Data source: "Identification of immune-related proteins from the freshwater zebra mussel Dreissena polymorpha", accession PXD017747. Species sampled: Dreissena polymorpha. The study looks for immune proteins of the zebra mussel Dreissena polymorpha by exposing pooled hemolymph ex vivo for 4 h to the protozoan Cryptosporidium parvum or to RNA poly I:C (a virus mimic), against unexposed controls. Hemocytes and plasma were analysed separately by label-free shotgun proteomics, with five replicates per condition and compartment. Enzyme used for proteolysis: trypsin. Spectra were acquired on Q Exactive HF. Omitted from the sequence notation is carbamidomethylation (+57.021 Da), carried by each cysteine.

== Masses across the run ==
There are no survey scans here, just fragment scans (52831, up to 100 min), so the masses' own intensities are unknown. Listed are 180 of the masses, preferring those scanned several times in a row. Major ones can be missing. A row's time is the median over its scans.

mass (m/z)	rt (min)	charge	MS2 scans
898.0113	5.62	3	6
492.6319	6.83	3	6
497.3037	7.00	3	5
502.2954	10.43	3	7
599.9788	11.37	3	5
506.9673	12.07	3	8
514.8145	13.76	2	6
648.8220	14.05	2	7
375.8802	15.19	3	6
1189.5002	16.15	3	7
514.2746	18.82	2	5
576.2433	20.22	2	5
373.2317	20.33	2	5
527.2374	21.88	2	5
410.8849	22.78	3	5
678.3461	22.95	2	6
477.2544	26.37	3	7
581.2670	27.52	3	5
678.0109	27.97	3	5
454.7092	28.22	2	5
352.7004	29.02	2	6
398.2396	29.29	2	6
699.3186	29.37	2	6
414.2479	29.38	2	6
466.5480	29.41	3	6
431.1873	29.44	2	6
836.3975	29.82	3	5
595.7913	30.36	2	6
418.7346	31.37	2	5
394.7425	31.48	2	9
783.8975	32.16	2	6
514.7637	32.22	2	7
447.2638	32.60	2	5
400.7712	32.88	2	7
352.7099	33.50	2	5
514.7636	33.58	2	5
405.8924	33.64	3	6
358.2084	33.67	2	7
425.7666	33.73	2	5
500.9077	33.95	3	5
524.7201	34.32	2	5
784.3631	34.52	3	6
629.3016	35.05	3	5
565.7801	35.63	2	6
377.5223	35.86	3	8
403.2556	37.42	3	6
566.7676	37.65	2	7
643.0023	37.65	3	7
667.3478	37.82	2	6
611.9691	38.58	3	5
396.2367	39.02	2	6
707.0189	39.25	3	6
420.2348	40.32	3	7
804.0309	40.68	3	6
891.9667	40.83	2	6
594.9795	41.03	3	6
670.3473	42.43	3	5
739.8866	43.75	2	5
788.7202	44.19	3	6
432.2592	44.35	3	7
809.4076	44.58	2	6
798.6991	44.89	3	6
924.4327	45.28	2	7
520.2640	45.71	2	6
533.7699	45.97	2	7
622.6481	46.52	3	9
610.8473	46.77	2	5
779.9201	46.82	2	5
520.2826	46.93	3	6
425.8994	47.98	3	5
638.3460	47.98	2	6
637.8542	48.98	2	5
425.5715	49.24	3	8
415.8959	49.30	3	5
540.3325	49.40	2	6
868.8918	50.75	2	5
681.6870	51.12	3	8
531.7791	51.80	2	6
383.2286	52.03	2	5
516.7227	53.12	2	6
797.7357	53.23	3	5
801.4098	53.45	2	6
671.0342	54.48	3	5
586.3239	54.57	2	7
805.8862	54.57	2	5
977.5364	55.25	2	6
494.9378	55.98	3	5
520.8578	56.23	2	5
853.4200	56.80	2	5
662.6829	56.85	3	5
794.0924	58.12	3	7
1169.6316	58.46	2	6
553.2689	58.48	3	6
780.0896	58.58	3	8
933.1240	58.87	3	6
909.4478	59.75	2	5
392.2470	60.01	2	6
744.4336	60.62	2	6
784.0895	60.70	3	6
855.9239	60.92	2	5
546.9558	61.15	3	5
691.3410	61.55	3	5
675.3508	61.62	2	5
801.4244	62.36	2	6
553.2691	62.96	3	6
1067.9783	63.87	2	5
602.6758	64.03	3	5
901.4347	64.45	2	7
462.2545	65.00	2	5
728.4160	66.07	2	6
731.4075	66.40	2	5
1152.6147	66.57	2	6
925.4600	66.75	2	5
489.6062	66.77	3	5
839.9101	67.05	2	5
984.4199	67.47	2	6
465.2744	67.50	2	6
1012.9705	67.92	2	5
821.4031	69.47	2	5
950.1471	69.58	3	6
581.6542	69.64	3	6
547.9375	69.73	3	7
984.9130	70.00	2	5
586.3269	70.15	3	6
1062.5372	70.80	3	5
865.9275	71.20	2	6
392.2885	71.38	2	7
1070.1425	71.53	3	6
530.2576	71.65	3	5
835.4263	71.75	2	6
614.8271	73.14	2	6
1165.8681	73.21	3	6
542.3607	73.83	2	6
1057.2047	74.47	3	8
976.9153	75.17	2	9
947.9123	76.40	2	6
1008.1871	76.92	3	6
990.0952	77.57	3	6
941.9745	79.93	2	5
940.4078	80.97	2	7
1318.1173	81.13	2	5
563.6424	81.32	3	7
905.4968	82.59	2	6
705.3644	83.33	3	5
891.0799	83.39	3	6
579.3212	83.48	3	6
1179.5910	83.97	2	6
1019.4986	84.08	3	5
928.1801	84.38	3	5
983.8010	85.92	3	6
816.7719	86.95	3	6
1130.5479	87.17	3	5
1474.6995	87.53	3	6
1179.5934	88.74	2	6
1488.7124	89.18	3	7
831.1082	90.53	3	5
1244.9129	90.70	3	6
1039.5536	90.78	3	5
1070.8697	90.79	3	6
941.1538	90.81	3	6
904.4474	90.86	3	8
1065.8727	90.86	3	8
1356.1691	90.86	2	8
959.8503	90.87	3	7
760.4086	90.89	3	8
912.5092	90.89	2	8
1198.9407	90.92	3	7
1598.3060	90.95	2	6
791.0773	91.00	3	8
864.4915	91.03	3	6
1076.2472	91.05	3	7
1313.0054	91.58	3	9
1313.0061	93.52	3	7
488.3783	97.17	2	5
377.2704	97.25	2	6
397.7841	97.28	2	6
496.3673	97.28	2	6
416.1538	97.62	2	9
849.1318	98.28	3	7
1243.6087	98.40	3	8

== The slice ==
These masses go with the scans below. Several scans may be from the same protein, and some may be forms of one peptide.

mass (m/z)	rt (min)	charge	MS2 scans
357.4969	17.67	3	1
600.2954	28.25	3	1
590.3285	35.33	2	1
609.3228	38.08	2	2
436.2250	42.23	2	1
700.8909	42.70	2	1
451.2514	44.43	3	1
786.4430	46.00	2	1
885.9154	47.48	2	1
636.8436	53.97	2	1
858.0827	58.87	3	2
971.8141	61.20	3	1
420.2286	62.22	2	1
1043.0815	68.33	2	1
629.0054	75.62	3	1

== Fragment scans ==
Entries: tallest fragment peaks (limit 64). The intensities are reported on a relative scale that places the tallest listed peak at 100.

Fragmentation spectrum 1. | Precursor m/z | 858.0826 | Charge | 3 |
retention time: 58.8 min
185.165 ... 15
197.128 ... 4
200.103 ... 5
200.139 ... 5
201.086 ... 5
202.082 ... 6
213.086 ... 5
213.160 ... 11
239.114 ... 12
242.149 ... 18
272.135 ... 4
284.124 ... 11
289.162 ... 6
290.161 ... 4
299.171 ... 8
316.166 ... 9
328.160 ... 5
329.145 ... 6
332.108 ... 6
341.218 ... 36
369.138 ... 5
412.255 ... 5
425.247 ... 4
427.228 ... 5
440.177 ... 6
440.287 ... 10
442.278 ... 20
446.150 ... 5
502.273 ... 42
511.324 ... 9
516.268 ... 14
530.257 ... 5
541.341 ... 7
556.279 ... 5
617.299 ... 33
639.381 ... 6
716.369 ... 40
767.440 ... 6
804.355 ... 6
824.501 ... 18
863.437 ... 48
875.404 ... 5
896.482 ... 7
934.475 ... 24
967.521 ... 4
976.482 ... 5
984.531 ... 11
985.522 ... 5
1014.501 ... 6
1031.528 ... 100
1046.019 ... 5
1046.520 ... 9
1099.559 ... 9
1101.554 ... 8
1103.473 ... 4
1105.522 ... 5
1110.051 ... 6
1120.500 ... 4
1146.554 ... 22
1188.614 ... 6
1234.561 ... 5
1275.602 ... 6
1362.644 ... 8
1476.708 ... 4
Peptide call: VLQVAQQEAENSEDPAFVDNVNR
Confidence in the match: firm, 99%
Source protein: Vinculin (DPMN_012852, A0A9D4N7T8)
What each peak is: 185.17 -> a2 | 200.10 -> AQ internal | 201.09 -> EA internal | 202.08 -> NS internal | 213.09 -> DP internal | 213.16 -> b2 | 242.15 -> LQ internal | 272.14 -> y2-NH3 | 284.12 -> DPA internal | 289.16 -> y2 | 299.17 -> QVA internal | 316.17 -> PAF internal | 328.16 -> AQQ internal | 329.15 -> QEA internal | 332.11 -> SED internal | 341.22 -> b3 | 412.26 -> LQVA internal | 427.23 -> QVAQ internal | 440.29 -> b4 | 446.15 -> NSED internal | 502.27 -> y4 | 511.32 -> b5 | 516.27 -> y9²⁺ | 617.30 -> y5 | 639.38 -> b6 | 716.37 -> y6 | 767.44 -> b7 | 863.44 -> y7 | 896.48 -> b8 | 934.48 -> y8 | 967.52 -> b9 | 1014.50 -> y9-NH3 | 1031.53 -> y9 | 1146.55 -> y10 | 1275.60 -> y11

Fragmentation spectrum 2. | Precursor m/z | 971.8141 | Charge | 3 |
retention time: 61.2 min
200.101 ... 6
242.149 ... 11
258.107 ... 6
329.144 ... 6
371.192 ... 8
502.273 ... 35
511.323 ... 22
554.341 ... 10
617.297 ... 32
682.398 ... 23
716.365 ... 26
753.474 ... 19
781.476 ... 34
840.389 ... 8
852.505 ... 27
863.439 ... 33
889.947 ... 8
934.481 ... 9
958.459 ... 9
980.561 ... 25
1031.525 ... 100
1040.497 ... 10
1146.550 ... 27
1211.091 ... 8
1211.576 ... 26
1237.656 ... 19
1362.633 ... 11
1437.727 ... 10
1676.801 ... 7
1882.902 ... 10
Compared with scan 1, the neutral mass is about 341.19 Da heavier. Shared peaks include that scan's y4, y5, y6, y7, y8, y9 and y10. Moved by the same mass: that scan's b2 to 554.34 (b5 here), b3 to 682.40 (b6 here), b4 to 781.48 (b7 here), b5 to 852.51 (b8 here), b6 to 980.56 (b9 here).
Peptide call: ANRVLQVAQQEAENSEDPAFVDNVNR
Confidence in the match: good, 90%
Source protein: Vinculin (DPMN_012852, A0A9D4N7T8)
What each peak is: 200.10 -> AQ internal | 242.15 -> LQ internal | 258.11 -> QE internal | 329.14 -> QEA internal | 502.27 -> y4 | 554.34 -> b5 | 617.30 -> y5 | 682.40 -> b6 | 716.37 -> y6 | 753.47 -> a7 | 781.48 -> b7 | 852.51 -> b8 | 863.44 -> y7 | 934.48 -> y8 | 980.56 -> b9 | 1031.53 -> y9 | 1146.55 -> y10 | 1237.66 -> b11 | 1362.63 -> y12 | 1437.73 -> b13 | 1882.90 -> b17

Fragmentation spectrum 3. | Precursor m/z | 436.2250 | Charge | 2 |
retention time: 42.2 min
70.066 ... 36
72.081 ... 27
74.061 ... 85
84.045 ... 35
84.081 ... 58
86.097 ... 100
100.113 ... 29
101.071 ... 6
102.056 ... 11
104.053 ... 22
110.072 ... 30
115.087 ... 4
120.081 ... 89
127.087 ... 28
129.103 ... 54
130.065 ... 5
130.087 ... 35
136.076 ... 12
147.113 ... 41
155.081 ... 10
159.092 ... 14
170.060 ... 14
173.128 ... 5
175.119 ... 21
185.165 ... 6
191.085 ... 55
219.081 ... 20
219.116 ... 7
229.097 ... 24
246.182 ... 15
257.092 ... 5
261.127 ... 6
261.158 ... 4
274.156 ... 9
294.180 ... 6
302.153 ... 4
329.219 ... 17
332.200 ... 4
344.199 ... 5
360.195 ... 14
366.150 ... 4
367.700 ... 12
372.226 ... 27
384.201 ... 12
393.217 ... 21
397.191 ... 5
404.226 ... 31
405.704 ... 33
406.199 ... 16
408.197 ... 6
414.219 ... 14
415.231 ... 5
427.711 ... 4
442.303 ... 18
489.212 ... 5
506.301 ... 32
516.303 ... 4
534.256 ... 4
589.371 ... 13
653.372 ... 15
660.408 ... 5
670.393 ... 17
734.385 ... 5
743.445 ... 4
Peptide call: M[+15.9949]AFLM[+15.9949]VK
Confidence in the match: firm, 99%
Source protein: Vinculin (DPMN_012852, A0A9D4N7T8)
What each peak is: 72.08 -> imm(V) | 84.08 -> imm(K-NH3) | 86.10 -> imm(L/I) | 104.05 -> imm(M) | 120.08 -> imm(F) | 129.10 -> y1-H2O | 130.09 -> y1-NH3 | 147.11 -> y1 | 155.08 -> b2-CH4SO | 191.09 -> a2 | 219.08 -> b2 | 246.18 -> y2 | 302.15 -> b3-CH4SO | 329.22 -> y3-CH4SO | 332.20 -> AFL internal | 360.20 -> LM[+15.9949]V internal | 366.15 -> b3 | 393.22 -> y3 | 404.23 -> p-CH4SO²⁺ | 408.20 -> FLM[+15.9949] internal | 427.71 -> p-NH3²⁺ | 442.30 -> y4-CH4SO | 506.30 -> y4 | 589.37 -> y5-CH4SO | 653.37 -> y5 | 660.41 -> y6-CH4SO

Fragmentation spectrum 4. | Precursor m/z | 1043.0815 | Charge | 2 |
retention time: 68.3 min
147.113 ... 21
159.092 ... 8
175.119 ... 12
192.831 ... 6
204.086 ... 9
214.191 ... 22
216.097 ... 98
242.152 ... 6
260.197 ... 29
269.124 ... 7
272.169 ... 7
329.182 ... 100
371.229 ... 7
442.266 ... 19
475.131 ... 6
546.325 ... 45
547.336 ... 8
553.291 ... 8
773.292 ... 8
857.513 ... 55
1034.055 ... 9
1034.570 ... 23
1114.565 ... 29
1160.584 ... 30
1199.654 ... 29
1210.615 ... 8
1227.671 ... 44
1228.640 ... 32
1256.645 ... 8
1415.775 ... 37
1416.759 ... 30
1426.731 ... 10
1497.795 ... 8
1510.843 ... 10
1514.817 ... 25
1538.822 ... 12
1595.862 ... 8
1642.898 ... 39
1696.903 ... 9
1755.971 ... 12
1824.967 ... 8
Peptide call: TNLLQVCERIPTIGTQLK picked at isotope +1
Confidence in the match: firm, 99%
Source protein: Vinculin (DPMN_012852, A0A9D4N7T8)
What each peak is: 147.11 -> y1 | 216.10 -> b2 | 260.20 -> y2 | 329.18 -> b3 | 371.23 -> y3-NH3 | 442.27 -> b4 | 546.33 -> y5 | 553.29 -> b5-NH3 | 857.51 -> y8 | 1034.06 -> p-NH3²⁺ | 1114.57 -> b9 | 1199.65 -> a10 | 1210.62 -> b10-NH3 | 1227.67 -> b10 | 1415.78 -> y12 | 1497.80 -> y13-NH3 | 1510.84 -> a13 | 1514.82 -> y13 | 1538.82 -> b13 | 1595.86 -> b14 | 1642.90 -> y14 | 1696.90 -> b15 | 1755.97 -> y15 | 1824.97 -> b16

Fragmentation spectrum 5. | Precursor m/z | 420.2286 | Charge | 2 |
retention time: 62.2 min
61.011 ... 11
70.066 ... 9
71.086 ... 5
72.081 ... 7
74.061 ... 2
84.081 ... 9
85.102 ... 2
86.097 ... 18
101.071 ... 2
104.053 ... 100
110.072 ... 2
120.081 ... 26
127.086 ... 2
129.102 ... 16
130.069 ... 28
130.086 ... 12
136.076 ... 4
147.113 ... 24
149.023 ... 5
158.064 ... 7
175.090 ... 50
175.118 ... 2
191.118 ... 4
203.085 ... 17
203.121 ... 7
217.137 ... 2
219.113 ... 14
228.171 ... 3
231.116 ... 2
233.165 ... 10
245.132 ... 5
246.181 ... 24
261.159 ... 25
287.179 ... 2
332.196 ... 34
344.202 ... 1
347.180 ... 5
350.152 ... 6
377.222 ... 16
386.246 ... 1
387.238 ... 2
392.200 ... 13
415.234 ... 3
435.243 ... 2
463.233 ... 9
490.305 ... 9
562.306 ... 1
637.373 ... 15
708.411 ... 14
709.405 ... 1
Peptide call: MAFLMVK
Confidence in the match: firm, 99%
Source protein: Vinculin (DPMN_012852, A0A9D4N7T8)
What each peak is: 72.08 -> imm(V) | 84.08 -> imm(K-NH3) | 86.10 -> imm(L/I) | 104.05 -> imm(M) | 120.08 -> imm(F) | 129.10 -> y1-H2O | 130.09 -> y1-NH3 | 147.11 -> y1 | 175.09 -> a2 | 191.12 -> AF-CO internal | 203.09 -> b2 | 203.12 -> MV-CO internal | 217.14 -> LM-CO internal | 219.11 -> AF internal | 228.17 -> y2-H2O | 231.12 -> MV internal | 233.17 -> FL-CO internal | 245.13 -> LM internal | 246.18 -> y2 | 261.16 -> FL internal | 332.20 -> AFL internal | 344.20 -> LMV internal | 350.15 -> b3 | 377.22 -> y3 | 392.20 -> FLM internal | 435.24 -> a4 | 463.23 -> b4 | 490.31 -> y4 | 637.37 -> y5 | 708.41 -> y6

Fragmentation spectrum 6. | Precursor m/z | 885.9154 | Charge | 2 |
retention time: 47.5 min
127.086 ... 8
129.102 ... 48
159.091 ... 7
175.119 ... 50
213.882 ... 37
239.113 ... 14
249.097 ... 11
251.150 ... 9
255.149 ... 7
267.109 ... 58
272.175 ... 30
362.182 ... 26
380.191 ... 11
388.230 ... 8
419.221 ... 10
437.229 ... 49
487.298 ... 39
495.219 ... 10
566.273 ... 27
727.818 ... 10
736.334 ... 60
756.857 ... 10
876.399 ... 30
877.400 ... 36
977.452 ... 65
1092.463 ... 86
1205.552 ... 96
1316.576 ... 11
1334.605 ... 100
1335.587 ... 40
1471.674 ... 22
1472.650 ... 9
Peptide call: WLHEIDTNCDVVNR
Confidence in the match: firm, 99%
Source protein: Ras-related protein Rab-35 (DPMN_013701, A0A9D4N7V3)
What each peak is: 159.09 -> imm(W) | 175.12 -> y1 | 239.11 -> HE-CO internal | 249.10 -> HE-H2O internal | 251.15 -> LH internal | 267.11 -> HE internal | 272.18 -> a2 | 362.18 -> LHE-H2O internal | 380.19 -> LHE internal | 388.23 -> y3 | 419.22 -> b3-H2O | 437.23 -> b3 | 487.30 -> y4 | 495.22 -> HEID internal | 566.27 -> b4 | 727.82 -> y12-NH3²⁺ | 736.33 -> y12²⁺ | 876.40 -> y7 | 877.40 -> p-NH3²⁺ | 977.45 -> y8 | 1092.46 -> y9 | 1205.55 -> y10 | 1316.58 -> y11-H2O | 1334.61 -> y11 | 1471.67 -> y12

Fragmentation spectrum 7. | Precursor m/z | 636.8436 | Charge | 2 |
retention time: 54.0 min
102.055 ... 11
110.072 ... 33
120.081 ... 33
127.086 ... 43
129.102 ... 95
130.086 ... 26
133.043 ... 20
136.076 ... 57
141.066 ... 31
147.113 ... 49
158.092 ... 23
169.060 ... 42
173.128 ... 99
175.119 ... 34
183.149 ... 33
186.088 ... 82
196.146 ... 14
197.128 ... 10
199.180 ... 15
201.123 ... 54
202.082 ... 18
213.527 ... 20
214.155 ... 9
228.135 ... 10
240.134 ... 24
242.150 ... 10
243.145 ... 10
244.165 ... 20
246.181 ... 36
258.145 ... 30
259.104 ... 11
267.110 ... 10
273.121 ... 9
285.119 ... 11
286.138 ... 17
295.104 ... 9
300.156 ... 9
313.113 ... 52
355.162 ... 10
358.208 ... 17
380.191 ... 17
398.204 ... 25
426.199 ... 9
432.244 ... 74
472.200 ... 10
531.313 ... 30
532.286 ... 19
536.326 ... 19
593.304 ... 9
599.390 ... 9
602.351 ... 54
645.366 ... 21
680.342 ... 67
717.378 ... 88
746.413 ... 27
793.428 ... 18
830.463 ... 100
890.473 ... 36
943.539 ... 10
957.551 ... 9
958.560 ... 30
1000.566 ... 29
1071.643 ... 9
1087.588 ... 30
Peptide call: ANSGLIDAVGEVK
Confidence in the match: firm, 99%
Source protein: Vinculin (DPMN_012852, A0A9D4N7T8)
What each peak is: 102.06 -> imm(E) | 129.10 -> y1-H2O | 130.09 -> y1-NH3 | 147.11 -> y1 | 158.09 -> a2 | 169.06 -> b2-NH3 | 186.09 -> b2 | 228.14 -> AVG internal | 240.13 -> SGL-H2O internal | 246.18 -> y2 | 258.15 -> SGL internal | 259.10 -> NSG internal | 273.12 -> b3 | 286.14 -> DAV internal | 300.16 -> IDA internal | 313.11 -> b4-NH3 | 426.20 -> b5-NH3 | 432.24 -> y4 | 531.31 -> y5 | 602.35 -> y6 | 717.38 -> y7 | 830.46 -> y8 | 943.54 -> y9 | 1000.57 -> y10 | 1087.59 -> y11

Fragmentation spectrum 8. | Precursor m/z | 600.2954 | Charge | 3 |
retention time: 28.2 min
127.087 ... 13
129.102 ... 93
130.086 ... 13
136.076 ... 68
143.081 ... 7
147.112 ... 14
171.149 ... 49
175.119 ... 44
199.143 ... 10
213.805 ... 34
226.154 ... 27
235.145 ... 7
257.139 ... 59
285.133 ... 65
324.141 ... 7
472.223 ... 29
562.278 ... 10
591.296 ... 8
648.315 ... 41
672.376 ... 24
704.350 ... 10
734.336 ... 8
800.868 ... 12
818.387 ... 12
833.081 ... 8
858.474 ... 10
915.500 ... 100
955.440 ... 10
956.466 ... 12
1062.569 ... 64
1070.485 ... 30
Peptide call: VVSMSPKDHNAASNWR
Confidence in the match: firm, 99%
Source protein: Vinculin (DPMN_012852, A0A9D4N7T8)
What each peak is: 171.15 -> a2 | 175.12 -> y1 | 199.14 -> b2 | 562.28 -> y4 | 648.32 -> y11²⁺ | 704.35 -> y6 | 800.87 -> y14²⁺ | 818.39 -> y7 | 955.44 -> y8 | 1070.49 -> y9

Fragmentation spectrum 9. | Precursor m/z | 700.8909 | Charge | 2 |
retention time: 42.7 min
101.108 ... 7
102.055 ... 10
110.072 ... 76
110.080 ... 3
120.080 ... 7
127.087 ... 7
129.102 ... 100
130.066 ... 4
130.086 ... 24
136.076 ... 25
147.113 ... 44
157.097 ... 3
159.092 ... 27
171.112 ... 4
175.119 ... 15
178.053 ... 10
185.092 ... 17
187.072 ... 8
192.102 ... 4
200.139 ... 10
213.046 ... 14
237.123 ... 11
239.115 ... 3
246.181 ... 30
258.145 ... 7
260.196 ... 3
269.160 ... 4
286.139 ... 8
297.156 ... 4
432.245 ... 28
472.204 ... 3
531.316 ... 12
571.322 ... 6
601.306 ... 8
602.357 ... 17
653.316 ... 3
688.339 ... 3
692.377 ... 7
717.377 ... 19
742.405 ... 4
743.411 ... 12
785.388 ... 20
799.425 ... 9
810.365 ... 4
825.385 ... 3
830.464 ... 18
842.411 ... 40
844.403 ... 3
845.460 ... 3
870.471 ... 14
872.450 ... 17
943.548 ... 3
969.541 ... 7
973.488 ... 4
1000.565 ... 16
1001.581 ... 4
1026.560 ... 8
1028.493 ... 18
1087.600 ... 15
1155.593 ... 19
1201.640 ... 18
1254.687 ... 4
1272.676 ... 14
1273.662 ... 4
Against scan 7, the neutral mass is about 128.09 Da heavier. Shared peaks include scan 7's y4, y5, y6, y7, y8, y9, y10 and y11.
Peptide call: KANSGLIDAVGEVK
Confidence in the match: firm, 99%
Source protein: Vinculin (DPMN_012852, A0A9D4N7T8)
What each peak is: 101.11 -> a1 | 102.06 -> imm(E) | 129.10 -> y1-H2O | 130.09 -> y1-NH3 | 147.11 -> y1 | 157.10 -> VG internal | 171.11 -> GL internal | 187.07 -> DA internal | 200.14 -> b2 | 246.18 -> y2 | 258.15 -> SGL internal | 286.14 -> DAV internal | 297.16 -> b3-NH3 | 432.25 -> y4 | 531.32 -> y5 | 571.32 -> b6 | 602.36 -> y6 | 692.38 -> p-NH3²⁺ | 717.38 -> y7 | 799.43 -> b8 | 830.46 -> y8 | 870.47 -> b9 | 943.55 -> y9 | 969.54 -> b10 | 1000.57 -> y10 | 1026.56 -> b11 | 1087.60 -> y11 | 1155.59 -> b12 | 1201.64 -> y12 | 1254.69 -> b13 | 1272.68 -> y13

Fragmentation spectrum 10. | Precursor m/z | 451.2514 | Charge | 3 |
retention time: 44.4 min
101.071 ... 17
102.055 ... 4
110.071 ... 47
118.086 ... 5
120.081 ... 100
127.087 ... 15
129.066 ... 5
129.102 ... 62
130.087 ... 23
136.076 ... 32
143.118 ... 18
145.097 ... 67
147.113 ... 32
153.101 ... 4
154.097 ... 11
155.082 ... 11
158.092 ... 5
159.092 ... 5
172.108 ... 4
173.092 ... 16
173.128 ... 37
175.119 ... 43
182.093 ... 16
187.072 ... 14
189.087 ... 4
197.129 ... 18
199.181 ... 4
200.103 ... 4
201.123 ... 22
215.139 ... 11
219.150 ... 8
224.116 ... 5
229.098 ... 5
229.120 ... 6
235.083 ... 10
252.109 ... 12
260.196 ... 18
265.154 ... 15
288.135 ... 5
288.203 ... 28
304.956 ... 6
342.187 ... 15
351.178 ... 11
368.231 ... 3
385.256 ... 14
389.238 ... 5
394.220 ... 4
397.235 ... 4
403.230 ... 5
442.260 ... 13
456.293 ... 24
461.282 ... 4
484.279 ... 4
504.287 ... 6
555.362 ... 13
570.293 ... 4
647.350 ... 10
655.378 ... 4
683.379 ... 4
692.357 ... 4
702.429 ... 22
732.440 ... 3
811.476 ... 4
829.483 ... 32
Peptide call: TAVNHPMLVELK
Confidence in the match: firm, 99%
Source protein: U6 snRNA-associated Sm-like protein LSm4 (LSM4, A0A9D3Y816)
What each peak is: 102.06 -> imm(E) | 110.07 -> imm(H) | 129.10 -> y1-H2O | 130.09 -> y1-NH3 | 145.10 -> a2 | 147.11 -> y1 | 155.08 -> b2-H2O | 173.09 -> b2 | 260.20 -> y2 | 351.18 -> VNH internal | 389.24 -> y3 | 570.29 -> PMLVE internal | 683.38 -> PMLVEL internal | 811.48 -> y7-H2O | 829.48 -> y7

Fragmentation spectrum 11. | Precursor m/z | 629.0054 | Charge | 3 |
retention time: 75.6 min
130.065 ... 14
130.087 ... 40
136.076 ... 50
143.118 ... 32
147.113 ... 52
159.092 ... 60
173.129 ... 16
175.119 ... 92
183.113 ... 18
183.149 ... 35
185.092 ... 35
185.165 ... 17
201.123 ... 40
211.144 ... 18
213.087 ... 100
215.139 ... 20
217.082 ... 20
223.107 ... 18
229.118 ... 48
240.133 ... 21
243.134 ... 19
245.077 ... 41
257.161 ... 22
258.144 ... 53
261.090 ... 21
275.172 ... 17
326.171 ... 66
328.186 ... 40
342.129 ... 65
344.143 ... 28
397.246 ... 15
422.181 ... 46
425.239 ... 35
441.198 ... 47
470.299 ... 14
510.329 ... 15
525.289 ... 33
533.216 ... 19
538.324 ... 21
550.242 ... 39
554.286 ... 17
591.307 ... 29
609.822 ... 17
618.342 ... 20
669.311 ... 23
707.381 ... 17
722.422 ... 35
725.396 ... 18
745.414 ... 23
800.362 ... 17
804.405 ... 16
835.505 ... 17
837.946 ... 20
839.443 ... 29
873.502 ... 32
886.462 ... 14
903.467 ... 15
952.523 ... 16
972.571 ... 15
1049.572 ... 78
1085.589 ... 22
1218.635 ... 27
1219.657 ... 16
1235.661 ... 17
Peptide call: IPDEVIDMVKEEVIQK
Confidence in the match: firm, 99%
Source protein: U6 snRNA-associated Sm-like protein LSm4 (LSM4, A0A9D3Y816)
What each peak is: 130.09 -> y1-NH3 | 147.11 -> y1 | 183.15 -> a2 | 211.14 -> b2 | 257.16 -> y2-H2O | 258.14 -> y2-NH3 | 275.17 -> y2 | 326.17 -> b3 | 328.19 -> VID internal | 342.13 -> PDE internal | 344.14 -> DEV internal | 441.20 -> PDEV internal | 470.30 -> y4-NH3 | 554.29 -> b5 | 591.31 -> y15³⁺ | 609.82 -> y10²⁺ | 669.31 -> PDEVID internal | 707.38 -> y12-NH3²⁺ | 745.41 -> y6 | 837.95 -> y14²⁺ | 873.50 -> y7 | 886.46 -> y15²⁺ | 972.57 -> y8 | 1085.59 -> y9-H2O | 1218.64 -> y10

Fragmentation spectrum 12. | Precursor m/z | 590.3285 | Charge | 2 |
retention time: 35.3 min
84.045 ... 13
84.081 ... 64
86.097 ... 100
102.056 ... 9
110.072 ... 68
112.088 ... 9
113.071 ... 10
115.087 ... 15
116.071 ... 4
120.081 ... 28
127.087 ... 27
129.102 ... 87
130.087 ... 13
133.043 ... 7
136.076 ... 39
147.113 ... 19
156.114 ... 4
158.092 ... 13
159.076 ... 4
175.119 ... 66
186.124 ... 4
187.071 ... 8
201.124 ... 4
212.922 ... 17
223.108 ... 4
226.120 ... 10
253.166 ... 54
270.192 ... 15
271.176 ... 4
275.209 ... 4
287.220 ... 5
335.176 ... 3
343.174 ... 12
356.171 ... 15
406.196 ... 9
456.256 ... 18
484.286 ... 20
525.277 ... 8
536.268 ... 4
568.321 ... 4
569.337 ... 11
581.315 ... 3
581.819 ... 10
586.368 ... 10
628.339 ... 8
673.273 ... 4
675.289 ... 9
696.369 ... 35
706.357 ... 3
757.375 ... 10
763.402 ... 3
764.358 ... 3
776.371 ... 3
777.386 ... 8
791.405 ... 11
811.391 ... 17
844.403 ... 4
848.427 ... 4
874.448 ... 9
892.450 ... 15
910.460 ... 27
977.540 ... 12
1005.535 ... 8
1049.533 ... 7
Peptide call: IRVDSGYTIR
Confidence in the match: firm, 99%
Source protein: Vinculin (DPMN_012852, A0A9D4N7T8)
What each peak is: 86.10 -> imm(L/I) | 112.09 -> imm(R-NH3) | 136.08 -> imm(Y) | 158.09 -> y1-NH3 | 175.12 -> y1 | 253.17 -> b2-NH3 | 270.19 -> b2 | 271.18 -> y2-NH3 | 406.20 -> y7²⁺ | 484.29 -> b4 | 525.28 -> y9-NH3²⁺ | 581.32 -> p-H2O²⁺ | 581.82 -> p-NH3²⁺ | 628.34 -> b6 | 696.37 -> y6 | 791.41 -> b7 | 811.39 -> y7 | 874.45 -> b8-H2O | 892.45 -> b8 | 910.46 -> y8 | 977.54 -> a9 | 1005.54 -> b9 | 1049.53 -> y9-NH3

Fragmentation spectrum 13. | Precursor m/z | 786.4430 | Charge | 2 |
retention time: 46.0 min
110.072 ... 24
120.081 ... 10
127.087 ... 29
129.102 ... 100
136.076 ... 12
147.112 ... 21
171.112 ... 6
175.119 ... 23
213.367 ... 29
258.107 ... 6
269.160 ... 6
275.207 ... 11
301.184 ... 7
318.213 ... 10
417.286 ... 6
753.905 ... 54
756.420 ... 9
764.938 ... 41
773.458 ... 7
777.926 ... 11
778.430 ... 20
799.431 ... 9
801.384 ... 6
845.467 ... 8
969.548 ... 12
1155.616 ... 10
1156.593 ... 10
Peptide call: KANSGLIDAVGEVK[+43.0058]K
Confidence in the match: tentative, 40%
Source protein: Vinculin (DPMN_012852, A0A9D4N7T8), if the peptide is right
What each peak is: 129.10 -> y1-H2O | 147.11 -> y1 | 301.18 -> y2-NH3 | 318.21 -> y2 | 417.29 -> y3 | 756.42 -> y7-NH3 | 773.46 -> y7 | 777.93 -> p-NH3²⁺ | 778.43 -> p-NH3²⁺ 13C | 799.43 -> b8 | 969.55 -> b10 | 1155.62 -> b12

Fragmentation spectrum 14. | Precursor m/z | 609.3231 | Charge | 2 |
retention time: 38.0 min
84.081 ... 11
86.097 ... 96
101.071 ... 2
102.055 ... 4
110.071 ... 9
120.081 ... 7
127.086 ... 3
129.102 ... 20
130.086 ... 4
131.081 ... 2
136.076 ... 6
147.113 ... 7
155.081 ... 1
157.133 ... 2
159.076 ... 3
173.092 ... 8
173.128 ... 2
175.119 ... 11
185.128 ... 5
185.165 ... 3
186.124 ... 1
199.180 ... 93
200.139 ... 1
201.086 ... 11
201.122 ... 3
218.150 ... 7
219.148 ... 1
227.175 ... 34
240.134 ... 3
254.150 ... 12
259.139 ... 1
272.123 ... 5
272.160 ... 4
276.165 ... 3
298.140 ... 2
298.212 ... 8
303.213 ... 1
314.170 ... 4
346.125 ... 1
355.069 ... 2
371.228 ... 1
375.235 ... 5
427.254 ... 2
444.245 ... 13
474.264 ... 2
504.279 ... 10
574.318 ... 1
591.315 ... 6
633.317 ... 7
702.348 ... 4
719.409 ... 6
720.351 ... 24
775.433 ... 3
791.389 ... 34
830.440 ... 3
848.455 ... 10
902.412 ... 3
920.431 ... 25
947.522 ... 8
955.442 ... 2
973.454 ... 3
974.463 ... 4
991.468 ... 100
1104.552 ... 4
Peptide call: LIAEASEEVTR
Confidence in the match: firm, 99%
Source protein: Vinculin (DPMN_012852, A0A9D4N7T8)
What each peak is: 86.10 -> imm(L/I) | 102.06 -> imm(E) | 131.08 -> AS-CO internal | 157.13 -> IA-CO internal | 159.08 -> AS internal | 173.09 -> AE-CO internal | 173.13 -> VT-CO internal | 175.12 -> y1 | 185.13 -> IA internal | 199.18 -> a2 | 201.09 -> AE internal | 201.12 -> VT internal | 227.18 -> b2 | 259.14 -> y2-NH3 | 272.12 -> AEA internal | 276.17 -> y2 | 298.21 -> b3 | 314.17 -> IAE internal | 346.13 -> SEE internal | 375.24 -> y3 | 427.25 -> b4 | 504.28 -> y4 | 633.32 -> y5 | 702.35 -> y6-H2O | 720.35 -> y6 | 791.39 -> y7 | 902.41 -> y8-H2O | 920.43 -> y8 | 973.45 -> y9-H2O | 974.46 -> y9-H2O 13C | 991.47 -> y9 | 1104.55 -> y10

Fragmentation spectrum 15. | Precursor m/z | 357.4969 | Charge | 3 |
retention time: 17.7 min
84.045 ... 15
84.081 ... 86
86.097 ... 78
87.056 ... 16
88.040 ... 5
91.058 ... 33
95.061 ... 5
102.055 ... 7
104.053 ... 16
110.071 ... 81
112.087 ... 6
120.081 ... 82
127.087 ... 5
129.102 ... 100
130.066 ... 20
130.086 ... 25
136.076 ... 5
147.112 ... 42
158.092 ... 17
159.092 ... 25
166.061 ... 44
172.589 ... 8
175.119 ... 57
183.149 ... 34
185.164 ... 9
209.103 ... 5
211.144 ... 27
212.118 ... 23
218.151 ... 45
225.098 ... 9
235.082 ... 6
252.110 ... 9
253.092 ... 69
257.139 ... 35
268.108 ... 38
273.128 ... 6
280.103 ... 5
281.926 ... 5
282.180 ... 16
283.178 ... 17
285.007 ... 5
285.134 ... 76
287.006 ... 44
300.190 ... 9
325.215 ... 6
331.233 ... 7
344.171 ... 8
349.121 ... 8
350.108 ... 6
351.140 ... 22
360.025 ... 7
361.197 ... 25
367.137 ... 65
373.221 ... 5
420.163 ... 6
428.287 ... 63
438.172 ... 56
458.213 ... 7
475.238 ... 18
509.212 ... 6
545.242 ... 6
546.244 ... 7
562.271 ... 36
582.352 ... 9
Peptide call: DHNAASNWR
Confidence in the match: firm, 99%
Source protein: Vinculin (DPMN_012852, A0A9D4N7T8)
What each peak is: 87.06 -> imm(N) | 88.04 -> a1 | 110.07 -> imm(H) | 112.09 -> imm(R-NH3) | 158.09 -> y1-NH3 | 159.09 -> imm(W) | 172.59 -> y2-NH3²⁺ | 175.12 -> y1 | 225.10 -> a2 | 235.08 -> b2-H2O | 253.09 -> b2 | 273.13 -> y4-NH3²⁺ | 344.17 -> y2-NH3 | 349.12 -> b3-H2O | 350.11 -> b3-NH3 | 361.20 -> y2 | 367.14 -> b3 | 420.16 -> b4-H2O | 438.17 -> b4 | 458.21 -> y3-NH3 | 475.24 -> y3 | 509.21 -> b5 | 545.24 -> y4-NH3 | 562.27 -> y4

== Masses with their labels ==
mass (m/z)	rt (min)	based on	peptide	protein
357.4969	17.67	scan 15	DHNAASNWR	Vinculin (A0A9D4N7T8)
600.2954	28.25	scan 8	VVSMSPKDHNAASNWR	Vinculin (A0A9D4N7T8)
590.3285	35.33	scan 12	IRVDSGYTIR	Vinculin (A0A9D4N7T8)
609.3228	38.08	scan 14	LIAEASEEVTR	Vinculin (A0A9D4N7T8)
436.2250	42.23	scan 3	M[+15.9949]AFLM[+15.9949]VK	Vinculin (A0A9D4N7T8)
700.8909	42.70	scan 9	KANSGLIDAVGEVK	Vinculin (A0A9D4N7T8)
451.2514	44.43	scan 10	TAVNHPMLVELK	LSM4
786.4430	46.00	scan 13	KANSGLIDAVGEVK[+43.0058]K (only a guess)	Vinculin (A0A9D4N7T8), if the peptide is right
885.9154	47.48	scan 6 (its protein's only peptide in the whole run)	WLHEIDTNCDVVNR	Ras-related protein Rab-35 (A0A9D4N7V3) (rests on one peptide)
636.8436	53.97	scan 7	ANSGLIDAVGEVK	Vinculin (A0A9D4N7T8)
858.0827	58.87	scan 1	VLQVAQQEAENSEDPAFVDNVNR	Vinculin (A0A9D4N7T8)
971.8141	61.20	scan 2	ANRVLQVAQQEAENSEDPAFVDNVNR	Vinculin (A0A9D4N7T8)
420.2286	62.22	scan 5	MAFLMVK	Vinculin (A0A9D4N7T8)
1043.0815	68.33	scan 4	TNLLQVCERIPTIGTQLK picked at isotope +1	Vinculin (A0A9D4N7T8)
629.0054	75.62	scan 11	IPDEVIDMVKEEVIQK	LSM4

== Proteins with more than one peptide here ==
- Scans 1, 2, 3, 4, 5, 7, 8, 9, 12, 14 and 15: 10 peptides of Vinculin (DPMN_012852, A0A9D4N7T8). These scans cover residues 634-659, 677-706, 871-877, 898-908, 924-941 and 991-1000 of its 1009 residues. Scan 13 may belong here too.
- Scans 10 and 11: 2 peptides of U6 snRNA-associated Sm-like protein LSm4 (LSM4, A0A9D3Y816). These scans cover residues 9-20 and 71-86 of its 132 residues.